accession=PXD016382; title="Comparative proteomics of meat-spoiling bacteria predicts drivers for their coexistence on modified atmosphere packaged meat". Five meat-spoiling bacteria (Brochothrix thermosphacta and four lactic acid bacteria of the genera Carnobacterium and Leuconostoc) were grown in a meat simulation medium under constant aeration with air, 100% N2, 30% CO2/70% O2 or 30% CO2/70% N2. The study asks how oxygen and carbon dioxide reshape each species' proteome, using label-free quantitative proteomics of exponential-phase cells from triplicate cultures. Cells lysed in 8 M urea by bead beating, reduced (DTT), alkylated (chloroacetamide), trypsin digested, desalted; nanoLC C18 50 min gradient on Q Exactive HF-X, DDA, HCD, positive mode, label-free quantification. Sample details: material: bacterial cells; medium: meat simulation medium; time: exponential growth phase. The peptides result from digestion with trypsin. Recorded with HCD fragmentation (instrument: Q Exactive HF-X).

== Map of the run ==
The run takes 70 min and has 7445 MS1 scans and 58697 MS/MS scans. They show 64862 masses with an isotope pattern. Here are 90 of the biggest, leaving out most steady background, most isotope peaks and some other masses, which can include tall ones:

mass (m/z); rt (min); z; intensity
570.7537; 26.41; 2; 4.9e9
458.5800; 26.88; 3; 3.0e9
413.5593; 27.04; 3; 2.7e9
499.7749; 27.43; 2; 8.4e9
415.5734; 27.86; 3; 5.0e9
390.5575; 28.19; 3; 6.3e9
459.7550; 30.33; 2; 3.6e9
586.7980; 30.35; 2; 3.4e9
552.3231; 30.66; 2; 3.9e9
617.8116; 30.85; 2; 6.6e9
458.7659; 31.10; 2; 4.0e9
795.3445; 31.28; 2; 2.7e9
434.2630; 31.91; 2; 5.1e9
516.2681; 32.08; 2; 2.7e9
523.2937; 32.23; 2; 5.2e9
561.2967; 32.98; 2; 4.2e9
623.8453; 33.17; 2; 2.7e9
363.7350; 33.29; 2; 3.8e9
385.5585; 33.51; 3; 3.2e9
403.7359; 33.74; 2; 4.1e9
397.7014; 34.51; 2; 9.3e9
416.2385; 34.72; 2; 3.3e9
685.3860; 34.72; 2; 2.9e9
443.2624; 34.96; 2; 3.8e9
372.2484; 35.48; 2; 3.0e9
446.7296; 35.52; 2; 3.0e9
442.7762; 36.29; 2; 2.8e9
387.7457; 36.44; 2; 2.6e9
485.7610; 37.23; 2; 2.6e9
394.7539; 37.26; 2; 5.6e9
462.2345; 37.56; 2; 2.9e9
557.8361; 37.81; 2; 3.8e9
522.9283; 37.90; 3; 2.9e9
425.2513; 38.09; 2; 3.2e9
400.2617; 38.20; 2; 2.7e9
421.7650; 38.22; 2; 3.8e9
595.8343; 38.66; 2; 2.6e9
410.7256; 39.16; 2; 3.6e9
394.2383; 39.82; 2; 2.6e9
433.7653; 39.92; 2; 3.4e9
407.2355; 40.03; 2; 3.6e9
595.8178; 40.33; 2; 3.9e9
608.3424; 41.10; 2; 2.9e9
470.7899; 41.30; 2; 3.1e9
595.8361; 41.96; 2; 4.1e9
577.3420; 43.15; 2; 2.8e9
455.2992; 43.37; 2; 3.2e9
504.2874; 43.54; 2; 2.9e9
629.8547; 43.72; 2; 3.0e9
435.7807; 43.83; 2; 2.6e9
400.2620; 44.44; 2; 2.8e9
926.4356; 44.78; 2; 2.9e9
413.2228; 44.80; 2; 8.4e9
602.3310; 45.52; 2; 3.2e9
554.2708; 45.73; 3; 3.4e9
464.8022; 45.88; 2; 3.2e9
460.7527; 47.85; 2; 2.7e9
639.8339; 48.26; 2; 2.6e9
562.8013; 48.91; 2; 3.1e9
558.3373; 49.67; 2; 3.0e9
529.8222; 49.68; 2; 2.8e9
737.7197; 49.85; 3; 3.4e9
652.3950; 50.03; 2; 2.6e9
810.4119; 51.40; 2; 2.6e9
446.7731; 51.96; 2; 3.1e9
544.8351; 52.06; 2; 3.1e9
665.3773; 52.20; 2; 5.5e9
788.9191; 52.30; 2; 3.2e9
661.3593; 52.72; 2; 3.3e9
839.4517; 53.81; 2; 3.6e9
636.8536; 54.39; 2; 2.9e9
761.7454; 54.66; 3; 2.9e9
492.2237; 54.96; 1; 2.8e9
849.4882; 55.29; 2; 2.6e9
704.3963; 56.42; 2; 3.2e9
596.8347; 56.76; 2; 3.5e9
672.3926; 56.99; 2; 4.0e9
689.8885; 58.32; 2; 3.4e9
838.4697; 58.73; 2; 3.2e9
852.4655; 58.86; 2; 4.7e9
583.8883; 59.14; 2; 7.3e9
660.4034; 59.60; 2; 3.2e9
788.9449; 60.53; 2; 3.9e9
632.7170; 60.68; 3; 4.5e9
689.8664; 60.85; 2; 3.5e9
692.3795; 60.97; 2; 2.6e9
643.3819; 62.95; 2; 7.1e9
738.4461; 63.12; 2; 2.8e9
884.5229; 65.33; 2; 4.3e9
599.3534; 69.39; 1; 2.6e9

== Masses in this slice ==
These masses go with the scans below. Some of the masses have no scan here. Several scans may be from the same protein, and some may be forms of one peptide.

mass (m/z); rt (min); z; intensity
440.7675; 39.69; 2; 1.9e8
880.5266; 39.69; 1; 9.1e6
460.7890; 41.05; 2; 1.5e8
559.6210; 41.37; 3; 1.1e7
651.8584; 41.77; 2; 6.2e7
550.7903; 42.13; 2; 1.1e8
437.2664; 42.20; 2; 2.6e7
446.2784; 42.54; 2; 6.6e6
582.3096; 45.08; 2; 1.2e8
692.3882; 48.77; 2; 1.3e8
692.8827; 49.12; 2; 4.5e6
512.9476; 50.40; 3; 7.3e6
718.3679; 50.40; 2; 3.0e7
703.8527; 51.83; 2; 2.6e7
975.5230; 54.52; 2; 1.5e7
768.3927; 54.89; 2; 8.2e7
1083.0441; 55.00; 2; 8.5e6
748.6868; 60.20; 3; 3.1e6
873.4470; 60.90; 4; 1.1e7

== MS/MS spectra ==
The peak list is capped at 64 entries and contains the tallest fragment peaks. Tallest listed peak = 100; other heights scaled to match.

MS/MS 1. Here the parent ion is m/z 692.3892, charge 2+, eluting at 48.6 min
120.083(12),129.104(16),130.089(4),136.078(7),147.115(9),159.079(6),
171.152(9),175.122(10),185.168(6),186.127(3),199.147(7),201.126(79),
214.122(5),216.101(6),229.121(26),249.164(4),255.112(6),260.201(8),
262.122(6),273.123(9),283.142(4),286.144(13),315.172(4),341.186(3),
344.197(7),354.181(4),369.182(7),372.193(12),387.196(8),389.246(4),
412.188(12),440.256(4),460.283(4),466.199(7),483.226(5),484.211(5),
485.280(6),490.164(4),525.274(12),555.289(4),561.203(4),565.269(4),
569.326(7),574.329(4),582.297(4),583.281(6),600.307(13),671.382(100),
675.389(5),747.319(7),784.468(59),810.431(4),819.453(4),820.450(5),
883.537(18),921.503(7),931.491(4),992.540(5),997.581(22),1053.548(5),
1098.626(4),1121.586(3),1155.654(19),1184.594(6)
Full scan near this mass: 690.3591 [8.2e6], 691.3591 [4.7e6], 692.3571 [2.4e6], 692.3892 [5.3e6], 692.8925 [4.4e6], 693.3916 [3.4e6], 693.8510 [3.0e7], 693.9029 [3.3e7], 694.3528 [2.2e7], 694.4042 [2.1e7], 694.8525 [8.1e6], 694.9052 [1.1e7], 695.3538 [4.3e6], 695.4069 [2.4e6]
Possible peptides:
1. DIGTNVLPNAELK, probability 99%
Source protein: Cytidylate kinase (cmk, A0A1D2LVR7)
Peak assignments: 147.115: y1 | 260.201: y2 | 389.246: y3 | 460.283: y4 | 574.329: y5 | 671.382: y6 | 784.468: y7 | 883.537: y8 | 997.581: y9 | 1098.626: y10 | 1155.654: y11 | 229.121: b2 | 286.144: b3 | 387.196: b4 | 600.307: b6 | 129.104: y1-H2O | 130.089: y1-NH3 | 569.326: y11-H2O 2+ | 369.182: b4-H2O | 483.226: b5-H2O | 484.211: b5-NH3 | 582.297: b6-H2O | 583.281: b6-NH3 | 201.126: a2 | 159.079: internal GT | 186.127: internal NV-CO | 214.122: internal NV | 216.101: internal TN | 255.112: internal GTN-H2O | 273.123: internal GTN | 283.142: internal PNA | 315.172: internal TNV | 372.193: internal GTNV | 412.188: internal PNAE | 525.274: internal PNAEL

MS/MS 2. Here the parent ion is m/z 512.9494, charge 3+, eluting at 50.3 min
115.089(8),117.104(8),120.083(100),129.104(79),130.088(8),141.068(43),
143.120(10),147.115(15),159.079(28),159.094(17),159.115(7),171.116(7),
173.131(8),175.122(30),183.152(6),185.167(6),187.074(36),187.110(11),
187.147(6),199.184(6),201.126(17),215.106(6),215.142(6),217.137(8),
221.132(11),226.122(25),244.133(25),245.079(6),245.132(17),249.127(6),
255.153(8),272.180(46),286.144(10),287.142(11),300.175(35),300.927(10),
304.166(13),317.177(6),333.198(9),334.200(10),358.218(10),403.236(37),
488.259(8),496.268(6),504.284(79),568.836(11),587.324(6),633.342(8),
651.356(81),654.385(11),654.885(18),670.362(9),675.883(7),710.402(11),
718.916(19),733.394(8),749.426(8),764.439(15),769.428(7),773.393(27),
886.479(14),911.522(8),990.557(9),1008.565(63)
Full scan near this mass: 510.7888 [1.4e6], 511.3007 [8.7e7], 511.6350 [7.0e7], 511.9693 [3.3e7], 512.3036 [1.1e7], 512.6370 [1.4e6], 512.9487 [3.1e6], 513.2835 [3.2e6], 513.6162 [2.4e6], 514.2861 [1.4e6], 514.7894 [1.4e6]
Possible peptides:
1. ADVDKPFIFTVER, probability 99%
Source protein: Lipoprotein (CNY62_11720, A0A1D2LD85)
Peak assignments: 175.122: y1 | 304.166: y2 | 403.236: y3 | 504.284: y4 | 651.356: y5 | 764.439: y6 | 1008.565: y8 | 568.836: y9 2+ | 675.883: y11 2+ | 733.394: y12 2+ | 187.074: b2 | 286.144: b3 | 773.393: b7 | 886.479: b8 | 287.142: y2-NH3 | 244.133: y4-NH3 2+ | 633.342: y5-H2O | 317.177: y5-H2O 2+ | 990.557: y8-H2O | 496.268: y8-NH3 2+ | 159.079: a2 | 173.131: internal TV-CO | 187.110: internal DV-CO | 201.126: internal TV | 215.106: internal DV | 217.137: internal PF-CO | 221.132: internal FT-CO | 245.132: internal PF | 249.127: internal FT | 358.218: internal PFI | 488.259: internal DKPF | 120.083: immonium F

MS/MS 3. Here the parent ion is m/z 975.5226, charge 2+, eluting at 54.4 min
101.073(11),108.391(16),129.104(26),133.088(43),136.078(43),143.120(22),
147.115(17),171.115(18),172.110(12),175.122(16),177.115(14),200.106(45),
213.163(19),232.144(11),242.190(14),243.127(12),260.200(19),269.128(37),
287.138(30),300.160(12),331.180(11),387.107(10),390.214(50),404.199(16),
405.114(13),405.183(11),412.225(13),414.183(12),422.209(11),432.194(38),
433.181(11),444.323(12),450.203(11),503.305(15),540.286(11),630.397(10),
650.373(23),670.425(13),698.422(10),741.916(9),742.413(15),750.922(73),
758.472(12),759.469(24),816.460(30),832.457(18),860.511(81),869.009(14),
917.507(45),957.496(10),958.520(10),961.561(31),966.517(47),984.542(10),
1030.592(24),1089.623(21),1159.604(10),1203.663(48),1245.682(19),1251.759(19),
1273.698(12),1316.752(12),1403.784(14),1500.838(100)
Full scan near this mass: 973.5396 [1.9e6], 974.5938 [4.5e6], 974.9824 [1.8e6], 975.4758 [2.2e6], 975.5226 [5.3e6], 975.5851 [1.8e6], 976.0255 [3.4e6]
Possible peptides:
1. QASYPSLNQTPIFISAGR, probability 99%
Source protein: Carboxylesterase (yodD, A0A1D2KER2)
Peak assignments: 175.122: y1 | 232.144: y2 | 390.214: y4 | 503.305: y5 | 650.373: y6 | 860.511: y8 | 961.561: y9 | 1089.623: y10 | 1203.663: y11 | 1316.752: y12 | 1403.784: y13 | 1500.838: y14 | 750.922: y14 2+ | 832.457: y15 2+ | 200.106: b2 | 287.138: b3 | 450.203: b4 | 741.916: y14-H2O 2+ | 742.413: y14-NH3 2+ | 269.128: b3-H2O | 432.194: b4-H2O | 433.181: b4-NH3 | 101.073: a1 | 172.110: a2 | 422.209: a4 | 966.517: p-H2O 2+ | 412.225: internal PSLN | 540.286: internal PSLNQ | 136.078: immonium Y

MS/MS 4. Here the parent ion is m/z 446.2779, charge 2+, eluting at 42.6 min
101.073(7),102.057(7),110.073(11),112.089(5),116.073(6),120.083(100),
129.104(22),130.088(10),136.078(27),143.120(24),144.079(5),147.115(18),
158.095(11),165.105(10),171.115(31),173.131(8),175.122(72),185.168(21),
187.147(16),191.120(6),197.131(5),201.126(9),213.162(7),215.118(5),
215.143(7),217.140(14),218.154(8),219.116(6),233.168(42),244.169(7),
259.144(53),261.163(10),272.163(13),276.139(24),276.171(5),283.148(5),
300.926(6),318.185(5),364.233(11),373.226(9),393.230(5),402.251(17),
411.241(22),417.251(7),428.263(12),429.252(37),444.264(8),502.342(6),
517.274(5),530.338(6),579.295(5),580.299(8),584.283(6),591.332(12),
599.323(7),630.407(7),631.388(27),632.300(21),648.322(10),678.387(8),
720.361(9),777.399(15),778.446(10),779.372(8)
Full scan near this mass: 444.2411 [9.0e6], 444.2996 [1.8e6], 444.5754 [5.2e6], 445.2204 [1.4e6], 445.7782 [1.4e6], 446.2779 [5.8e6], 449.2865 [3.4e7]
Possible peptides:
1. IFTLAQAK, probability 90%
Source protein: Cytidylate kinase (cmk, A0A1D2LVR7)
Peak assignments: 147.115: y1 | 218.154: y2 | 417.251: y4 | 530.338: y5 | 631.388: y6 | 261.163: b2 | 129.104: y1-H2O | 130.088: y1-NH3 | 201.126: y2-NH3 | 233.168: a2 | 101.073: immonium Q | 120.083: immonium F

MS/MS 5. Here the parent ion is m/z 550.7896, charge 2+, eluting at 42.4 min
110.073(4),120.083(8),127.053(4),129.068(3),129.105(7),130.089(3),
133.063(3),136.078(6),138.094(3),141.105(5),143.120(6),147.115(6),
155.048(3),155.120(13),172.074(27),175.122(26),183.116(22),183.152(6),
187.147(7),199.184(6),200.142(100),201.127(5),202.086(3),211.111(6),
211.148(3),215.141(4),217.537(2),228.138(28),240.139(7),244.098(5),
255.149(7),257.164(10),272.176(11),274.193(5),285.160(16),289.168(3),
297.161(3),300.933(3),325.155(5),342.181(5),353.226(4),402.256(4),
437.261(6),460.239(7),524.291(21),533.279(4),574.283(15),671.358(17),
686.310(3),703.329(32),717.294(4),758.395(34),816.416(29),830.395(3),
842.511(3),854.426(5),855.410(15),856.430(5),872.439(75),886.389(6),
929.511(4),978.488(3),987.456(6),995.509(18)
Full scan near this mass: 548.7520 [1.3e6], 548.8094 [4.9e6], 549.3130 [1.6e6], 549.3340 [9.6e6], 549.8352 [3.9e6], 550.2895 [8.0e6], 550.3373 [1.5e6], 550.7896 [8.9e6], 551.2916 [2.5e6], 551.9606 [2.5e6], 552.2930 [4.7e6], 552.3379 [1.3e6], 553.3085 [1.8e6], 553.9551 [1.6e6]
Possible peptides:
1. GNILENGMPR, probability 99%
Source protein: Carboxylesterase (yodD, A0A1D2KER2)
Peak assignments: 175.122: y1 | 272.176: y2 | 460.239: y4 | 574.283: y5 | 703.329: y6 | 816.416: y7 | 172.074: b2 | 285.160: b3 | 255.149: y2-NH3 | 155.048: b2-NH3 | 257.164: a3
Another precursor seems to contribute: NLNSFSYVR/2 at m/z 550.29, with 228.138: b2 | 274.193: y2 | 342.181: b3 | 524.291: y4 | 671.358: y5 | 758.395: y6 | 872.439: y7

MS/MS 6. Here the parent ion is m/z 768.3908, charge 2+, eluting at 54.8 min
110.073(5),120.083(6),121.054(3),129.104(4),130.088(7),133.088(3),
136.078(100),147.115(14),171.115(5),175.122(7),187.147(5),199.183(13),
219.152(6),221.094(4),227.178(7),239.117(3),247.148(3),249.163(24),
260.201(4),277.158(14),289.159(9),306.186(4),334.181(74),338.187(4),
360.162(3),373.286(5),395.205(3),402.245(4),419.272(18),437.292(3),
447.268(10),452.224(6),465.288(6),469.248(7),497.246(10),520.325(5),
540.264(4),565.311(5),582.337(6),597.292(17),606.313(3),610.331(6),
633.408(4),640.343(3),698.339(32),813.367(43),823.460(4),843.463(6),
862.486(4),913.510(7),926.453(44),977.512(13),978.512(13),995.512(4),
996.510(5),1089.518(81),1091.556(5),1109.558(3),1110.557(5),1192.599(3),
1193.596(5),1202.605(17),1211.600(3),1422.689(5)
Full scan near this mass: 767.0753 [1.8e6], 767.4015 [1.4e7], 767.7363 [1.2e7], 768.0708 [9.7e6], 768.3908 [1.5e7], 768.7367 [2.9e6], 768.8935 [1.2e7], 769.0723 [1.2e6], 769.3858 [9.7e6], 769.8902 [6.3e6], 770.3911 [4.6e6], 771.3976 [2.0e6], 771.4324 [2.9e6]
Possible peptides:
1. LGYIYLDTGAMYR, probability 99%
Source protein: Cytidylate kinase (cmk, A0A1D2LVR7)
Peak assignments: 175.122: y1 | 338.187: y2 | 540.264: y4 | 597.292: y5 | 698.339: y6 | 813.367: y7 | 926.453: y8 | 1089.518: y9 | 1202.605: y10 | 1422.689: y12 | 171.115: b2 | 334.181: b3 | 447.268: b4 | 610.331: b5 | 996.510: b9 | 978.512: b9-H2O | 306.186: a3 | 419.272: a4 | 582.337: a5 | 221.094: internal GY | 249.163: internal YI-CO | 277.158: internal YI | 497.246: internal GYIY | 136.078: immonium Y
Another precursor seems to contribute: IITHPNFNGNTLDNDIM[Oxidation]LIK/3 at m/z 767.08, with 147.115: y1 | 227.178: b2 | 260.201: y2 | 373.286: y3 | 465.288: b4 | 520.325: y4 | 633.408: y5 | 823.460: b7 | 862.486: y7 | 977.512: y8

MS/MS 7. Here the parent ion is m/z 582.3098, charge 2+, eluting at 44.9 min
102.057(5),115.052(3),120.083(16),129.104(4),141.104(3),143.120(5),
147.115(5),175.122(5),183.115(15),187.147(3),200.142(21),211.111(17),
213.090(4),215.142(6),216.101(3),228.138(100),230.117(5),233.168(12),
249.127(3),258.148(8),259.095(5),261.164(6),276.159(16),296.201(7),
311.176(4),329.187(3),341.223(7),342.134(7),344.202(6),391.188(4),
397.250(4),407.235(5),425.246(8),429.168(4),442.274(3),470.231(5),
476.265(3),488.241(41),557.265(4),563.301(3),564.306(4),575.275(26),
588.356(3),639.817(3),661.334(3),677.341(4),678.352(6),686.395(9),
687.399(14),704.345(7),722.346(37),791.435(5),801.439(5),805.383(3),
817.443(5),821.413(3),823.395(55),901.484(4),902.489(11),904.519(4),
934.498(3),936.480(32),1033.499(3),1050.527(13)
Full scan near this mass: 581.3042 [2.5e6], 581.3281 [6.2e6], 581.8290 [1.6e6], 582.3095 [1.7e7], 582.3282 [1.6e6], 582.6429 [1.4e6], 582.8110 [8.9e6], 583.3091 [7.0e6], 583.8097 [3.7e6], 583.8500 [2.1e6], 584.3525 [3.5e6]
Possible peptides:
1. INITFSPDEK, probability 99%
Source protein: Cytidylate kinase (cmk, A0A1D2LVR7)
Peak assignments: 147.115: y1 | 276.159: y2 | 391.188: y3 | 488.241: y4 | 575.275: y5 | 722.346: y6 | 823.395: y7 | 936.480: y8 | 1050.527: y9 | 228.138: b2 | 341.223: b3 | 442.274: b4 | 129.104: y1-H2O | 258.148: y2-H2O | 470.231: y4-H2O | 557.265: y5-H2O | 805.383: y7-H2O | 1033.499: y9-NH3 | 211.111: b2-NH3 | 425.246: b4-NH3 | 200.142: a2 | 187.147: internal IT-CO | 213.090: internal PD | 215.142: internal IT | 249.127: internal TF | 311.176: internal NIT-H2O | 329.187: internal NIT | 342.134: internal PDE | 429.168: internal SPDE | 102.057: immonium E | 120.083: immonium F

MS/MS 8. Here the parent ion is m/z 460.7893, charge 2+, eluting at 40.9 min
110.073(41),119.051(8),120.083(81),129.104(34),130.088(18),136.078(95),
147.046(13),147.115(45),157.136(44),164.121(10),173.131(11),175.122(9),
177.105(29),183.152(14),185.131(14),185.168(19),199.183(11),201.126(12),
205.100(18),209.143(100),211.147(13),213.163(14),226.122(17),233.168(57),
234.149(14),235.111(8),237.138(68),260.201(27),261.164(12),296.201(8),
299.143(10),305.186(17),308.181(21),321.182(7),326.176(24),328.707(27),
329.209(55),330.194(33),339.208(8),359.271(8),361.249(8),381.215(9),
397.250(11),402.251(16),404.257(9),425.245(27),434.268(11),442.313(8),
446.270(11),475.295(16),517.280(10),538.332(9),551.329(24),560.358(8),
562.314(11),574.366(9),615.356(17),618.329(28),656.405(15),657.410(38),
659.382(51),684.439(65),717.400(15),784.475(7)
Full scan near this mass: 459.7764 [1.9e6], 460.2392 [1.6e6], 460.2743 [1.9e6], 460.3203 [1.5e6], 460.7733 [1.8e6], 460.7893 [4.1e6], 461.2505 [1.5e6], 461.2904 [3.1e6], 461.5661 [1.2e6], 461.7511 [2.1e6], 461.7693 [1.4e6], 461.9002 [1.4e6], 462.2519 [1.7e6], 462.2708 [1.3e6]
Possible peptides:
1. HVPLDVLK, probability 95%
Source protein: Cytidylate kinase (cmk, A0A1D2LVR7)
Peak assignments: 147.115: y1 | 260.201: y2 | 359.271: y3 | 684.439: y6 | 237.138: b2 | 129.104: y1-H2O | 130.088: y1-NH3 | 209.143: a2 | 326.176: internal PLD | 425.245: internal VPLD | 538.332: internal PLDVL | 110.073: immonium H
Another precursor seems to contribute: GFVTDIGGR/2 at m/z 461.25, with 175.122: y1 | 205.100: b2 | 402.251: y4 | 517.280: y5 | 618.329: y6 | 717.400: y7

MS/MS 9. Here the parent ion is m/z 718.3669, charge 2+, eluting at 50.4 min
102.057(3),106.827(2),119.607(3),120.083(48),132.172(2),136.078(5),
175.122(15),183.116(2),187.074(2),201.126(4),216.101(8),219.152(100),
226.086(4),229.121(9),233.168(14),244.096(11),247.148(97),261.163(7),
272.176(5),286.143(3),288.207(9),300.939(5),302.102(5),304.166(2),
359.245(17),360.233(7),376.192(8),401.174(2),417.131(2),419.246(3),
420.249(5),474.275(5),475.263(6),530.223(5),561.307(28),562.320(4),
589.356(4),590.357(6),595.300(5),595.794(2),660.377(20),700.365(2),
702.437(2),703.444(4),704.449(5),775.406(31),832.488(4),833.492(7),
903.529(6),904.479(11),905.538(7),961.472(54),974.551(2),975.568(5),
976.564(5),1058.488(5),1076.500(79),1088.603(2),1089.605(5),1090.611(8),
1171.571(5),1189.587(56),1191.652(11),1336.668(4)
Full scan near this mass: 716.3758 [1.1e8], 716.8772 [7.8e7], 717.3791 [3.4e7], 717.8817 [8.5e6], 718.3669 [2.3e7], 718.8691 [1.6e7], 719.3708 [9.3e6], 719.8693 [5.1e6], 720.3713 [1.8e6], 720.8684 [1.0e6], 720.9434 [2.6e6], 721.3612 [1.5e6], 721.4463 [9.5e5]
Possible peptides:
1. VFLN[Deamidated]GEDVSDAIR, probability 99%
Source protein: Cytidylate kinase (cmk, A0A1D2LVR7)
Peak assignments: 175.122: y1 | 288.207: y2 | 359.245: y3 | 474.275: y4 | 561.307: y5 | 660.377: y6 | 775.406: y7 | 961.472: y9 | 1076.500: y10 | 1189.587: y11 | 595.300: y11 2+ | 1336.668: y12 | 247.148: b2 | 360.233: b3 | 475.263: b4 | 1058.488: y10-H2O | 1171.571: y11-H2O | 219.152: a2 | 187.074: internal GE | 201.126: internal LN[Deamidated]-CO | 229.121: internal LN[Deamidated] | 233.168: internal FL-CO | 261.163: internal FL | 286.143: internal LN[Deamidated]G | 302.102: internal N[Deamidated]GE | 376.192: internal FLN[Deamidated] | 401.174: internal GEDV | 417.131: internal N[Deamidated]GED | 102.057: immonium E | 120.083: immonium F

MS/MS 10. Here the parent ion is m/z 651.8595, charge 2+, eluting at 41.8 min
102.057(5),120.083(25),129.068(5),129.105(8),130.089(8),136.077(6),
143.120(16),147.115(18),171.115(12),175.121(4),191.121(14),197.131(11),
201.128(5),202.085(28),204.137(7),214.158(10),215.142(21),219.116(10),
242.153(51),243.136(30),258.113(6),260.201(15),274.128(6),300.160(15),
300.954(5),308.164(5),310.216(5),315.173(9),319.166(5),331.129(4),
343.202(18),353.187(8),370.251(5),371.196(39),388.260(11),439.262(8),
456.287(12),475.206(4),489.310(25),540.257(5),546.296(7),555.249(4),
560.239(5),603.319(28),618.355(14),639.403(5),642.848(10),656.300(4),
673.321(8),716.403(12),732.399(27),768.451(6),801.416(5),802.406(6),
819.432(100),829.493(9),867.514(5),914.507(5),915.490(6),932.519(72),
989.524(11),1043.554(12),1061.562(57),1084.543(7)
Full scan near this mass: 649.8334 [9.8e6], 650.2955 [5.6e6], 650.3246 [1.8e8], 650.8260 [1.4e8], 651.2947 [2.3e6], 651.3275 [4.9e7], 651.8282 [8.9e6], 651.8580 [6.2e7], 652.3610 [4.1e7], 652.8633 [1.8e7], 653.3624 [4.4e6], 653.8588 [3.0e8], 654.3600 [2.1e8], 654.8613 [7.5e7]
Possible peptides:
1. AGIELSNETQLK, probability 99%
Source protein: Cytidylate kinase (cmk, A0A1D2LVR7)
Peak assignments: 147.115: y1 | 260.201: y2 | 388.260: y3 | 489.310: y4 | 618.355: y5 | 732.399: y6 | 819.432: y7 | 932.519: y8 | 1061.562: y9 | 129.068: b2 | 242.153: b3 | 371.196: b4 | 129.105: y1-H2O | 130.089: y1-NH3 | 370.251: y3-H2O | 801.416: y7-H2O | 802.406: y7-NH3 | 914.507: y8-H2O | 915.490: y8-NH3 | 1043.554: y9-H2O | 353.187: b4-H2O | 214.158: a3 | 343.202: a4 | 642.848: p-H2O 2+ | 143.120: internal GI-CO | 171.115: internal GI | 201.128: internal LS | 215.142: internal IE-CO | 243.136: internal IE | 300.160: internal GIE | 331.129: internal SNE | 102.057: immonium E
Another precursor seems to contribute: SNIC[Carbamidomethyl]LIGPTGSGK/2 at m/z 652.35, with 202.085: b2 | 204.137: y2 | 315.173: b3 | 475.206: b4 | 546.296: y6 | 603.319: y7 | 716.403: y8 | 829.493: y9 | 989.524: y10

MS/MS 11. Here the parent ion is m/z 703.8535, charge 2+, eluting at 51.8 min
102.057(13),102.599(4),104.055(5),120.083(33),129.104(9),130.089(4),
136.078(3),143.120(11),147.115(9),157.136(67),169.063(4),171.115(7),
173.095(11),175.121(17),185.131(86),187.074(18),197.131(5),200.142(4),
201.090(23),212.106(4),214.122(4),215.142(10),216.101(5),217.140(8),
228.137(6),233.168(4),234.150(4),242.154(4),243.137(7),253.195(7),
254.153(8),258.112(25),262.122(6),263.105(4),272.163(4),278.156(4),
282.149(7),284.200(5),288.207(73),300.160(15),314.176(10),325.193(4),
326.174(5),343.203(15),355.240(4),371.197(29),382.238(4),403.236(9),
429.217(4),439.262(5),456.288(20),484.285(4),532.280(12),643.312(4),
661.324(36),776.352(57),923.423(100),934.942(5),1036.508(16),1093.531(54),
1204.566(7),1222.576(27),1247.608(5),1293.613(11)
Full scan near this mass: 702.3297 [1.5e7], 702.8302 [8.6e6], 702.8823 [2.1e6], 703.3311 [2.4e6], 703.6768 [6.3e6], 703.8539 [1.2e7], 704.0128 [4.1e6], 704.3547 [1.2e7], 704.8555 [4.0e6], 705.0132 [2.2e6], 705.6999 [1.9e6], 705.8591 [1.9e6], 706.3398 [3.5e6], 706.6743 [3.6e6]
Possible peptides:
1. LAEGLFDEEDLR, probability 99%
Source protein: Carboxylesterase (yodD, A0A1D2KER2)
Peak assignments: 175.121: y1 | 288.207: y2 | 403.236: y3 | 532.280: y4 | 661.324: y5 | 776.352: y6 | 923.423: y7 | 1036.508: y8 | 1093.531: y9 | 1222.576: y10 | 1293.613: y11 | 185.131: b2 | 314.176: b3 | 371.197: b4 | 484.285: b5 | 643.312: y5-H2O | 1204.566: y10-H2O | 157.136: a2 | 343.203: a4 | 456.288: a5 | 143.120: internal GL-CO | 169.063: internal EG-H2O | 171.115: internal GL | 173.095: internal AE-CO | 187.074: internal EG | 201.090: internal AE | 258.112: internal AEG | 263.105: internal FD | 282.149: internal EGL-H2O | 300.160: internal EGL | 102.057: immonium E | 120.083: immonium F

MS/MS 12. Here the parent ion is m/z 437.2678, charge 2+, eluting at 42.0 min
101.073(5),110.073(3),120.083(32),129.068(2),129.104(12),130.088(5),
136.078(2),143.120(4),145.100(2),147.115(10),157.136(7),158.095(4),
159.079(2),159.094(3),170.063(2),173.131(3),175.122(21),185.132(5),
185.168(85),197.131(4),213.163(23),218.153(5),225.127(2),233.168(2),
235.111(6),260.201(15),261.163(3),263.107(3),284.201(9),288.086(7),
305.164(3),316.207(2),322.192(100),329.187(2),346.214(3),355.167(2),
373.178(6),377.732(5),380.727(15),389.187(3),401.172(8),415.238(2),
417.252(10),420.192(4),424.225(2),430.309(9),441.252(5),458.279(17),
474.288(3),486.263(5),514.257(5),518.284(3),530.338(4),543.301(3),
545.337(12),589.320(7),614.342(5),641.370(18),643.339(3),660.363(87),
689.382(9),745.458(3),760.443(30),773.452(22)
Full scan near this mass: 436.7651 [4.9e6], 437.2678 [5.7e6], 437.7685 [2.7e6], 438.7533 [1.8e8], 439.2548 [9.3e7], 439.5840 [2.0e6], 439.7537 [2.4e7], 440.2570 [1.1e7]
Relative to scan 4, this peptide measures about 18.02 Da lighter. Recurring here: that scan's b2, y1, y2, y4 and y5.
Possible peptides:
1. IFT[Dehydrated]LAQAK, probability 90%
Source protein: Cytidylate kinase (cmk, A0A1D2LVR7)
Peak assignments: 147.115: y1 | 218.153: y2 | 346.214: y3 | 417.252: y4 | 530.338: y5 | 760.443: y7 | 380.727: y7 2+ | 261.163: b2 | 129.104: y1-H2O | 130.088: y1-NH3 | 329.187: y3-NH3 | 233.168: a2 | 316.207: a3 | 101.073: immonium Q | 120.083: immonium F

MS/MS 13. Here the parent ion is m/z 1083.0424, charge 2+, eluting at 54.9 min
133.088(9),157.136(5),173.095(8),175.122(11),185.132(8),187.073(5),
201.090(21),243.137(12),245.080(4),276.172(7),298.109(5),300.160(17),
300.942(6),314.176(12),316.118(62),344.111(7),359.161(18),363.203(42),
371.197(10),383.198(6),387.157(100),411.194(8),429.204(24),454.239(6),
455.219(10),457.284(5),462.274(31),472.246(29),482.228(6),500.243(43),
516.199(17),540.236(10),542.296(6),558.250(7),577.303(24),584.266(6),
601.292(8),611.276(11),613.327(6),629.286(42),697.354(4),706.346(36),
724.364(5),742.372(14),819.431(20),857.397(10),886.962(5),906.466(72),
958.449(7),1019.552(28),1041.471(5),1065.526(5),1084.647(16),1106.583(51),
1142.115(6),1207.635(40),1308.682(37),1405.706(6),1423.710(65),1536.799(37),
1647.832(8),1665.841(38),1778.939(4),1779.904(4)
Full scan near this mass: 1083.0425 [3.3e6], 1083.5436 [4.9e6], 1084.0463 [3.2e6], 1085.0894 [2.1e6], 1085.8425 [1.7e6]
Possible peptides:
1. AEDAIELDTTSLSIEDVSTR, probability 99%
Source protein: Cytidylate kinase (cmk, A0A1D2LVR7)
Peak assignments: 175.122: y1 | 276.172: y2 | 363.203: y3 | 462.274: y4 | 577.303: y5 | 706.346: y6 | 819.431: y7 | 906.466: y8 | 1019.552: y9 | 1106.583: y10 | 1207.635: y11 | 1308.682: y12 | 1423.710: y13 | 1536.799: y14 | 1665.841: y15 | 1778.939: y16 | 201.090: b2 | 316.118: b3 | 387.157: b4 | 500.243: b5 | 629.286: b6 | 742.372: b7 | 857.397: b8 | 958.449: b9 | 1405.706: y13-H2O | 1647.832: y15-H2O | 298.109: b3-H2O | 482.228: b5-H2O | 611.276: b6-H2O | 724.364: b7-H2O | 173.095: a2 | 359.161: a4 | 472.246: a5 | 601.292: a6 | 157.136: internal AI-CO | 185.132: internal AI | 187.073: internal DA | 243.137: internal IE | 245.080: internal ED | 300.160: internal DAI | 314.176: internal AIE | 429.204: internal EDAI

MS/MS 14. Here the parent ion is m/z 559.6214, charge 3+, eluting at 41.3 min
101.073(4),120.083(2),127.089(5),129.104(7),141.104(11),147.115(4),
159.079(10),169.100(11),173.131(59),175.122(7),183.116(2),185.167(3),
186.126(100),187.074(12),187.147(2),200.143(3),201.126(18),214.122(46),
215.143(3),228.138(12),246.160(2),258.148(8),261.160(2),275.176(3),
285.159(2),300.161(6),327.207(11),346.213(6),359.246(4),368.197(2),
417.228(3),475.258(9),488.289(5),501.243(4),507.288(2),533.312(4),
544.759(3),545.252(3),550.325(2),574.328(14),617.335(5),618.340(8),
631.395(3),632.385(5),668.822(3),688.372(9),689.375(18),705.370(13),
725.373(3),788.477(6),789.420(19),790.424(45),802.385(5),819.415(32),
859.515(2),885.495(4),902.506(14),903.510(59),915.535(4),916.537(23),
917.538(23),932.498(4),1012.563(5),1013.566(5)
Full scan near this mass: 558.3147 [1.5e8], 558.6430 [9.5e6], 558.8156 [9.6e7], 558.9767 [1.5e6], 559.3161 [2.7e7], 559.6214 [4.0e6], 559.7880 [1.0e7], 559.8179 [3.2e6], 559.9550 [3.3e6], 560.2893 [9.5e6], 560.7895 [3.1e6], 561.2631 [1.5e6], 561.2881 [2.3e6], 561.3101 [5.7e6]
Possible peptides:
1. INITFSPDEKN[Deamidated]GGQR, probability 50%
Source protein: Cytidylate kinase (cmk, A0A1D2LVR7), if the peptide is right
Peak assignments: 175.122: y1 | 417.228: y4 | 501.243: y9 2+ | 544.759: y10 2+ | 668.822: y12 2+ | 228.138: b2 | 200.143: a2 | 101.073: immonium Q | 120.083: immonium F

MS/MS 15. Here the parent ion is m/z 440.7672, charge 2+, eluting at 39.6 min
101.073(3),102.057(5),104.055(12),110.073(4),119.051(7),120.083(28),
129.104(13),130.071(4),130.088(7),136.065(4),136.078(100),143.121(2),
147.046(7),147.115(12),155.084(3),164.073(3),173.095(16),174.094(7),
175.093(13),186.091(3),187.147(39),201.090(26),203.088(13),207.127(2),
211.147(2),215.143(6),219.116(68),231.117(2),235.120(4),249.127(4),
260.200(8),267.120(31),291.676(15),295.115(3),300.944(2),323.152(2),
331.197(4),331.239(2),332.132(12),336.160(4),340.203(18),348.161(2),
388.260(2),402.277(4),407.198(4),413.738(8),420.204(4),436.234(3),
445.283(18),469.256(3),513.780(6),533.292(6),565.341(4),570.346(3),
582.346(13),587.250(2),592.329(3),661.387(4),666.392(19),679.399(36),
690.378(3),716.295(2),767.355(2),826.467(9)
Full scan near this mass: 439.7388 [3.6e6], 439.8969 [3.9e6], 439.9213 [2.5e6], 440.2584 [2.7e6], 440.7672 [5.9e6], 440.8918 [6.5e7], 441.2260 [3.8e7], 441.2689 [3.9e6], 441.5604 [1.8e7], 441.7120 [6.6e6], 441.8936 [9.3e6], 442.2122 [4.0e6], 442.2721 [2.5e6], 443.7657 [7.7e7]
Possible peptides:
1. TLTYAALK, probability 99%
Source protein: Cytidylate kinase (cmk, A0A1D2LVR7)
Peak assignments: 147.115: y1 | 260.200: y2 | 331.239: y3 | 402.277: y4 | 565.341: y5 | 666.392: y6 | 215.143: b2 | 129.104: y1-H2O | 130.088: y1-NH3 | 187.147: a2 | 336.160: internal TYA | 407.198: internal TYAA | 136.078: immonium Y
Another precursor seems to contribute: YMAEFPHGQLK/3 at m/z 440.89, with 295.115: b2 | 388.260: y3 | 445.283: y4 | 582.346: y5 | 679.399: y6 | 826.467: y7

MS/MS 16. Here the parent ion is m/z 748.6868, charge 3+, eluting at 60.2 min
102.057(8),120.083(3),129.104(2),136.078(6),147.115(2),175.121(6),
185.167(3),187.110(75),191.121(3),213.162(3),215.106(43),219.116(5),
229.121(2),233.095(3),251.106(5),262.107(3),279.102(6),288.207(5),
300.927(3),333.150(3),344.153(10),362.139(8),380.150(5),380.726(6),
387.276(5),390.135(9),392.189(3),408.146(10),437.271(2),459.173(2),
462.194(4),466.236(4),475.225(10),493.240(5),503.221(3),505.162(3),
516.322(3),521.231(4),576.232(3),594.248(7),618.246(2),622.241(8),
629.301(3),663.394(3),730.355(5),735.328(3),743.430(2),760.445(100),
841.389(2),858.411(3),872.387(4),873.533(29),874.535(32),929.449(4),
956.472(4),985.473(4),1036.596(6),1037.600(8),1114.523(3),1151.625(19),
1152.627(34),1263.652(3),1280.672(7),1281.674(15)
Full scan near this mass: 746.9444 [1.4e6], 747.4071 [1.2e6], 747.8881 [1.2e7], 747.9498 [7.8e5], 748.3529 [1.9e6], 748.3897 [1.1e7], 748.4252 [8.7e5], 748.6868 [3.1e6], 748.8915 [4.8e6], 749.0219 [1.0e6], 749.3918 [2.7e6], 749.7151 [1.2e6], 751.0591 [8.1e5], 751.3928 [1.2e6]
Possible peptides:
1. TEELHDFIEEAAQTYGFDK picked at isotope +1, probability 90%
Source protein: Carboxylesterase (yodD, A0A1D2KER2)
Peak assignments: 147.115: y1 | 466.236: y4 | 629.301: y5 | 730.355: y6 | 858.411: y7 | 929.449: y8 | 872.387: b7 | 985.473: b8 | 493.240: b8 2+ | 1114.523: b9 | 129.104: y1-H2O | 392.189: y3-NH3 | 841.389: y7-NH3 | 102.057: immonium E | 120.083: immonium F | 136.078: immonium Y

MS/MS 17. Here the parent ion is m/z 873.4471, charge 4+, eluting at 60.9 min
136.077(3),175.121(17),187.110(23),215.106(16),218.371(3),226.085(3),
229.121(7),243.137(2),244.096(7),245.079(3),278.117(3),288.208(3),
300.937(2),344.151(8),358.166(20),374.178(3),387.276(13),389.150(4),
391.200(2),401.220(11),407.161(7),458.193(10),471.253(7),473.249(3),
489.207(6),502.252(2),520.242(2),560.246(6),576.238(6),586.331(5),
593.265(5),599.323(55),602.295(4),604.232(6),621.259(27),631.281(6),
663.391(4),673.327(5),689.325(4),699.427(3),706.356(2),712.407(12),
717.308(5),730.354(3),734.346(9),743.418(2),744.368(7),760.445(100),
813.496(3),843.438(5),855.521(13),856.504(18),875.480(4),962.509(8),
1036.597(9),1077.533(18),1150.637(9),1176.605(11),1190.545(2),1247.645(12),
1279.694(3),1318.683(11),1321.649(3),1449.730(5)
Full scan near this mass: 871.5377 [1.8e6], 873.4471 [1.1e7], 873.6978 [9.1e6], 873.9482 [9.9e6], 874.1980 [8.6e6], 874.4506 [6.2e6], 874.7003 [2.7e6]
Possible peptides: none found

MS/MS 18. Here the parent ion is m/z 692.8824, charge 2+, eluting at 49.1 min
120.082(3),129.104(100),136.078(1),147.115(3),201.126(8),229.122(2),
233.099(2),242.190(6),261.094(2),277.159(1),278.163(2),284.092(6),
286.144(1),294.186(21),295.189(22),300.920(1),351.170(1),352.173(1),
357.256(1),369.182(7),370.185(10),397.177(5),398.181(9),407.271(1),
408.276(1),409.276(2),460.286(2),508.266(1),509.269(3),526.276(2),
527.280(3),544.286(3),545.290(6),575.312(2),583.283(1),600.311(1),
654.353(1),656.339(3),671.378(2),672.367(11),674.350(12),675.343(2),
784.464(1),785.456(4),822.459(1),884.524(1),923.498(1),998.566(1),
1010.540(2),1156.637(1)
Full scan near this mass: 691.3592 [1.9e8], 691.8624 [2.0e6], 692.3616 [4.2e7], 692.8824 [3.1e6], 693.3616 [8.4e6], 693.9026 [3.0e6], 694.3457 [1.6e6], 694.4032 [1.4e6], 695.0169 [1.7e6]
Against scan 1, this peptide measures about 0.99 Da heavier. The peaks in common include that scan's b2, b3, b6, y1 and y4. Moved by the same mass: that scan's y5 to 575.312, y6 to 672.367, y7 to 785.456, y8 to 884.524, y9 to 998.566.
Possible peptides:
1. DIGTNVLPN[Deamidated]AELK, probability 90%
Source protein: Cytidylate kinase (cmk, A0A1D2LVR7)
Peak assignments: 147.115: y1 | 460.286: y4 | 575.312: y5 | 672.367: y6 | 785.456: y7 | 884.524: y8 | 998.566: y9 | 1156.637: y11 | 229.122: b2 | 286.144: b3 | 600.311: b6 | 129.104: y1-H2O | 242.190: y2-H2O | 654.353: y6-H2O | 369.182: b4-H2O | 583.283: b6-NH3 | 201.126: a2

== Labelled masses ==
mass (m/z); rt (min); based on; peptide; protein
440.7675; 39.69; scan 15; TLTYAALK; cmk
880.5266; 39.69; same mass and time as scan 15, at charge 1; TLTYAALK; cmk
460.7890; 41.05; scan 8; HVPLDVLK; cmk
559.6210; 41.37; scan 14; INITFSPDEKN[Deamidated]GGQR (uncertain); cmk, if the peptide is right
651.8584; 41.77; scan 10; AGIELSNETQLK; cmk
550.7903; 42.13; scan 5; GNILENGMPR; yodD
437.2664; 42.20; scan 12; IFT[Dehydrated]LAQAK; cmk
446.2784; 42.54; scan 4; IFTLAQAK; cmk
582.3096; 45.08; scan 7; INITFSPDEK; cmk
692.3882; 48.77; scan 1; DIGTNVLPNAELK; cmk
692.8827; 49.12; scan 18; DIGTNVLPN[Deamidated]AELK; cmk
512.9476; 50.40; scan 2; ADVDKPFIFTVER; Lipoprotein (A0A1D2LD85)
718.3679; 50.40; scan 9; VFLN[Deamidated]GEDVSDAIR; cmk
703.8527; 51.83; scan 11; LAEGLFDEEDLR; yodD
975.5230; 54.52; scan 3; QASYPSLNQTPIFISAGR; yodD
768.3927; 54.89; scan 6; LGYIYLDTGAMYR; cmk
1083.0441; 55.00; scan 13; AEDAIELDTTSLSIEDVSTR; cmk
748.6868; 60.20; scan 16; TEELHDFIEEAAQTYGFDK picked at isotope +1; yodD
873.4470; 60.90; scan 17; unassigned; -

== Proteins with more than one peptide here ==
- Scans 1, 4, 6, 7, 8, 9, 10, 12, 13, 15 and 18: 9 peptides of Cytidylate kinase (cmk, A0A1D2LVR7). These scans cover residues 27-59, 65-74, 80-92, 132-144, 169-176 and 197-224 of its 227 residues. Scan 14 may belong here too.
- Scans 3, 5, 11 and 16: 4 peptides of Carboxylesterase (yodD, A0A1D2KER2). These scans cover residues 46-55, 60-71, 74-92 and 132-149 of its 201 residues.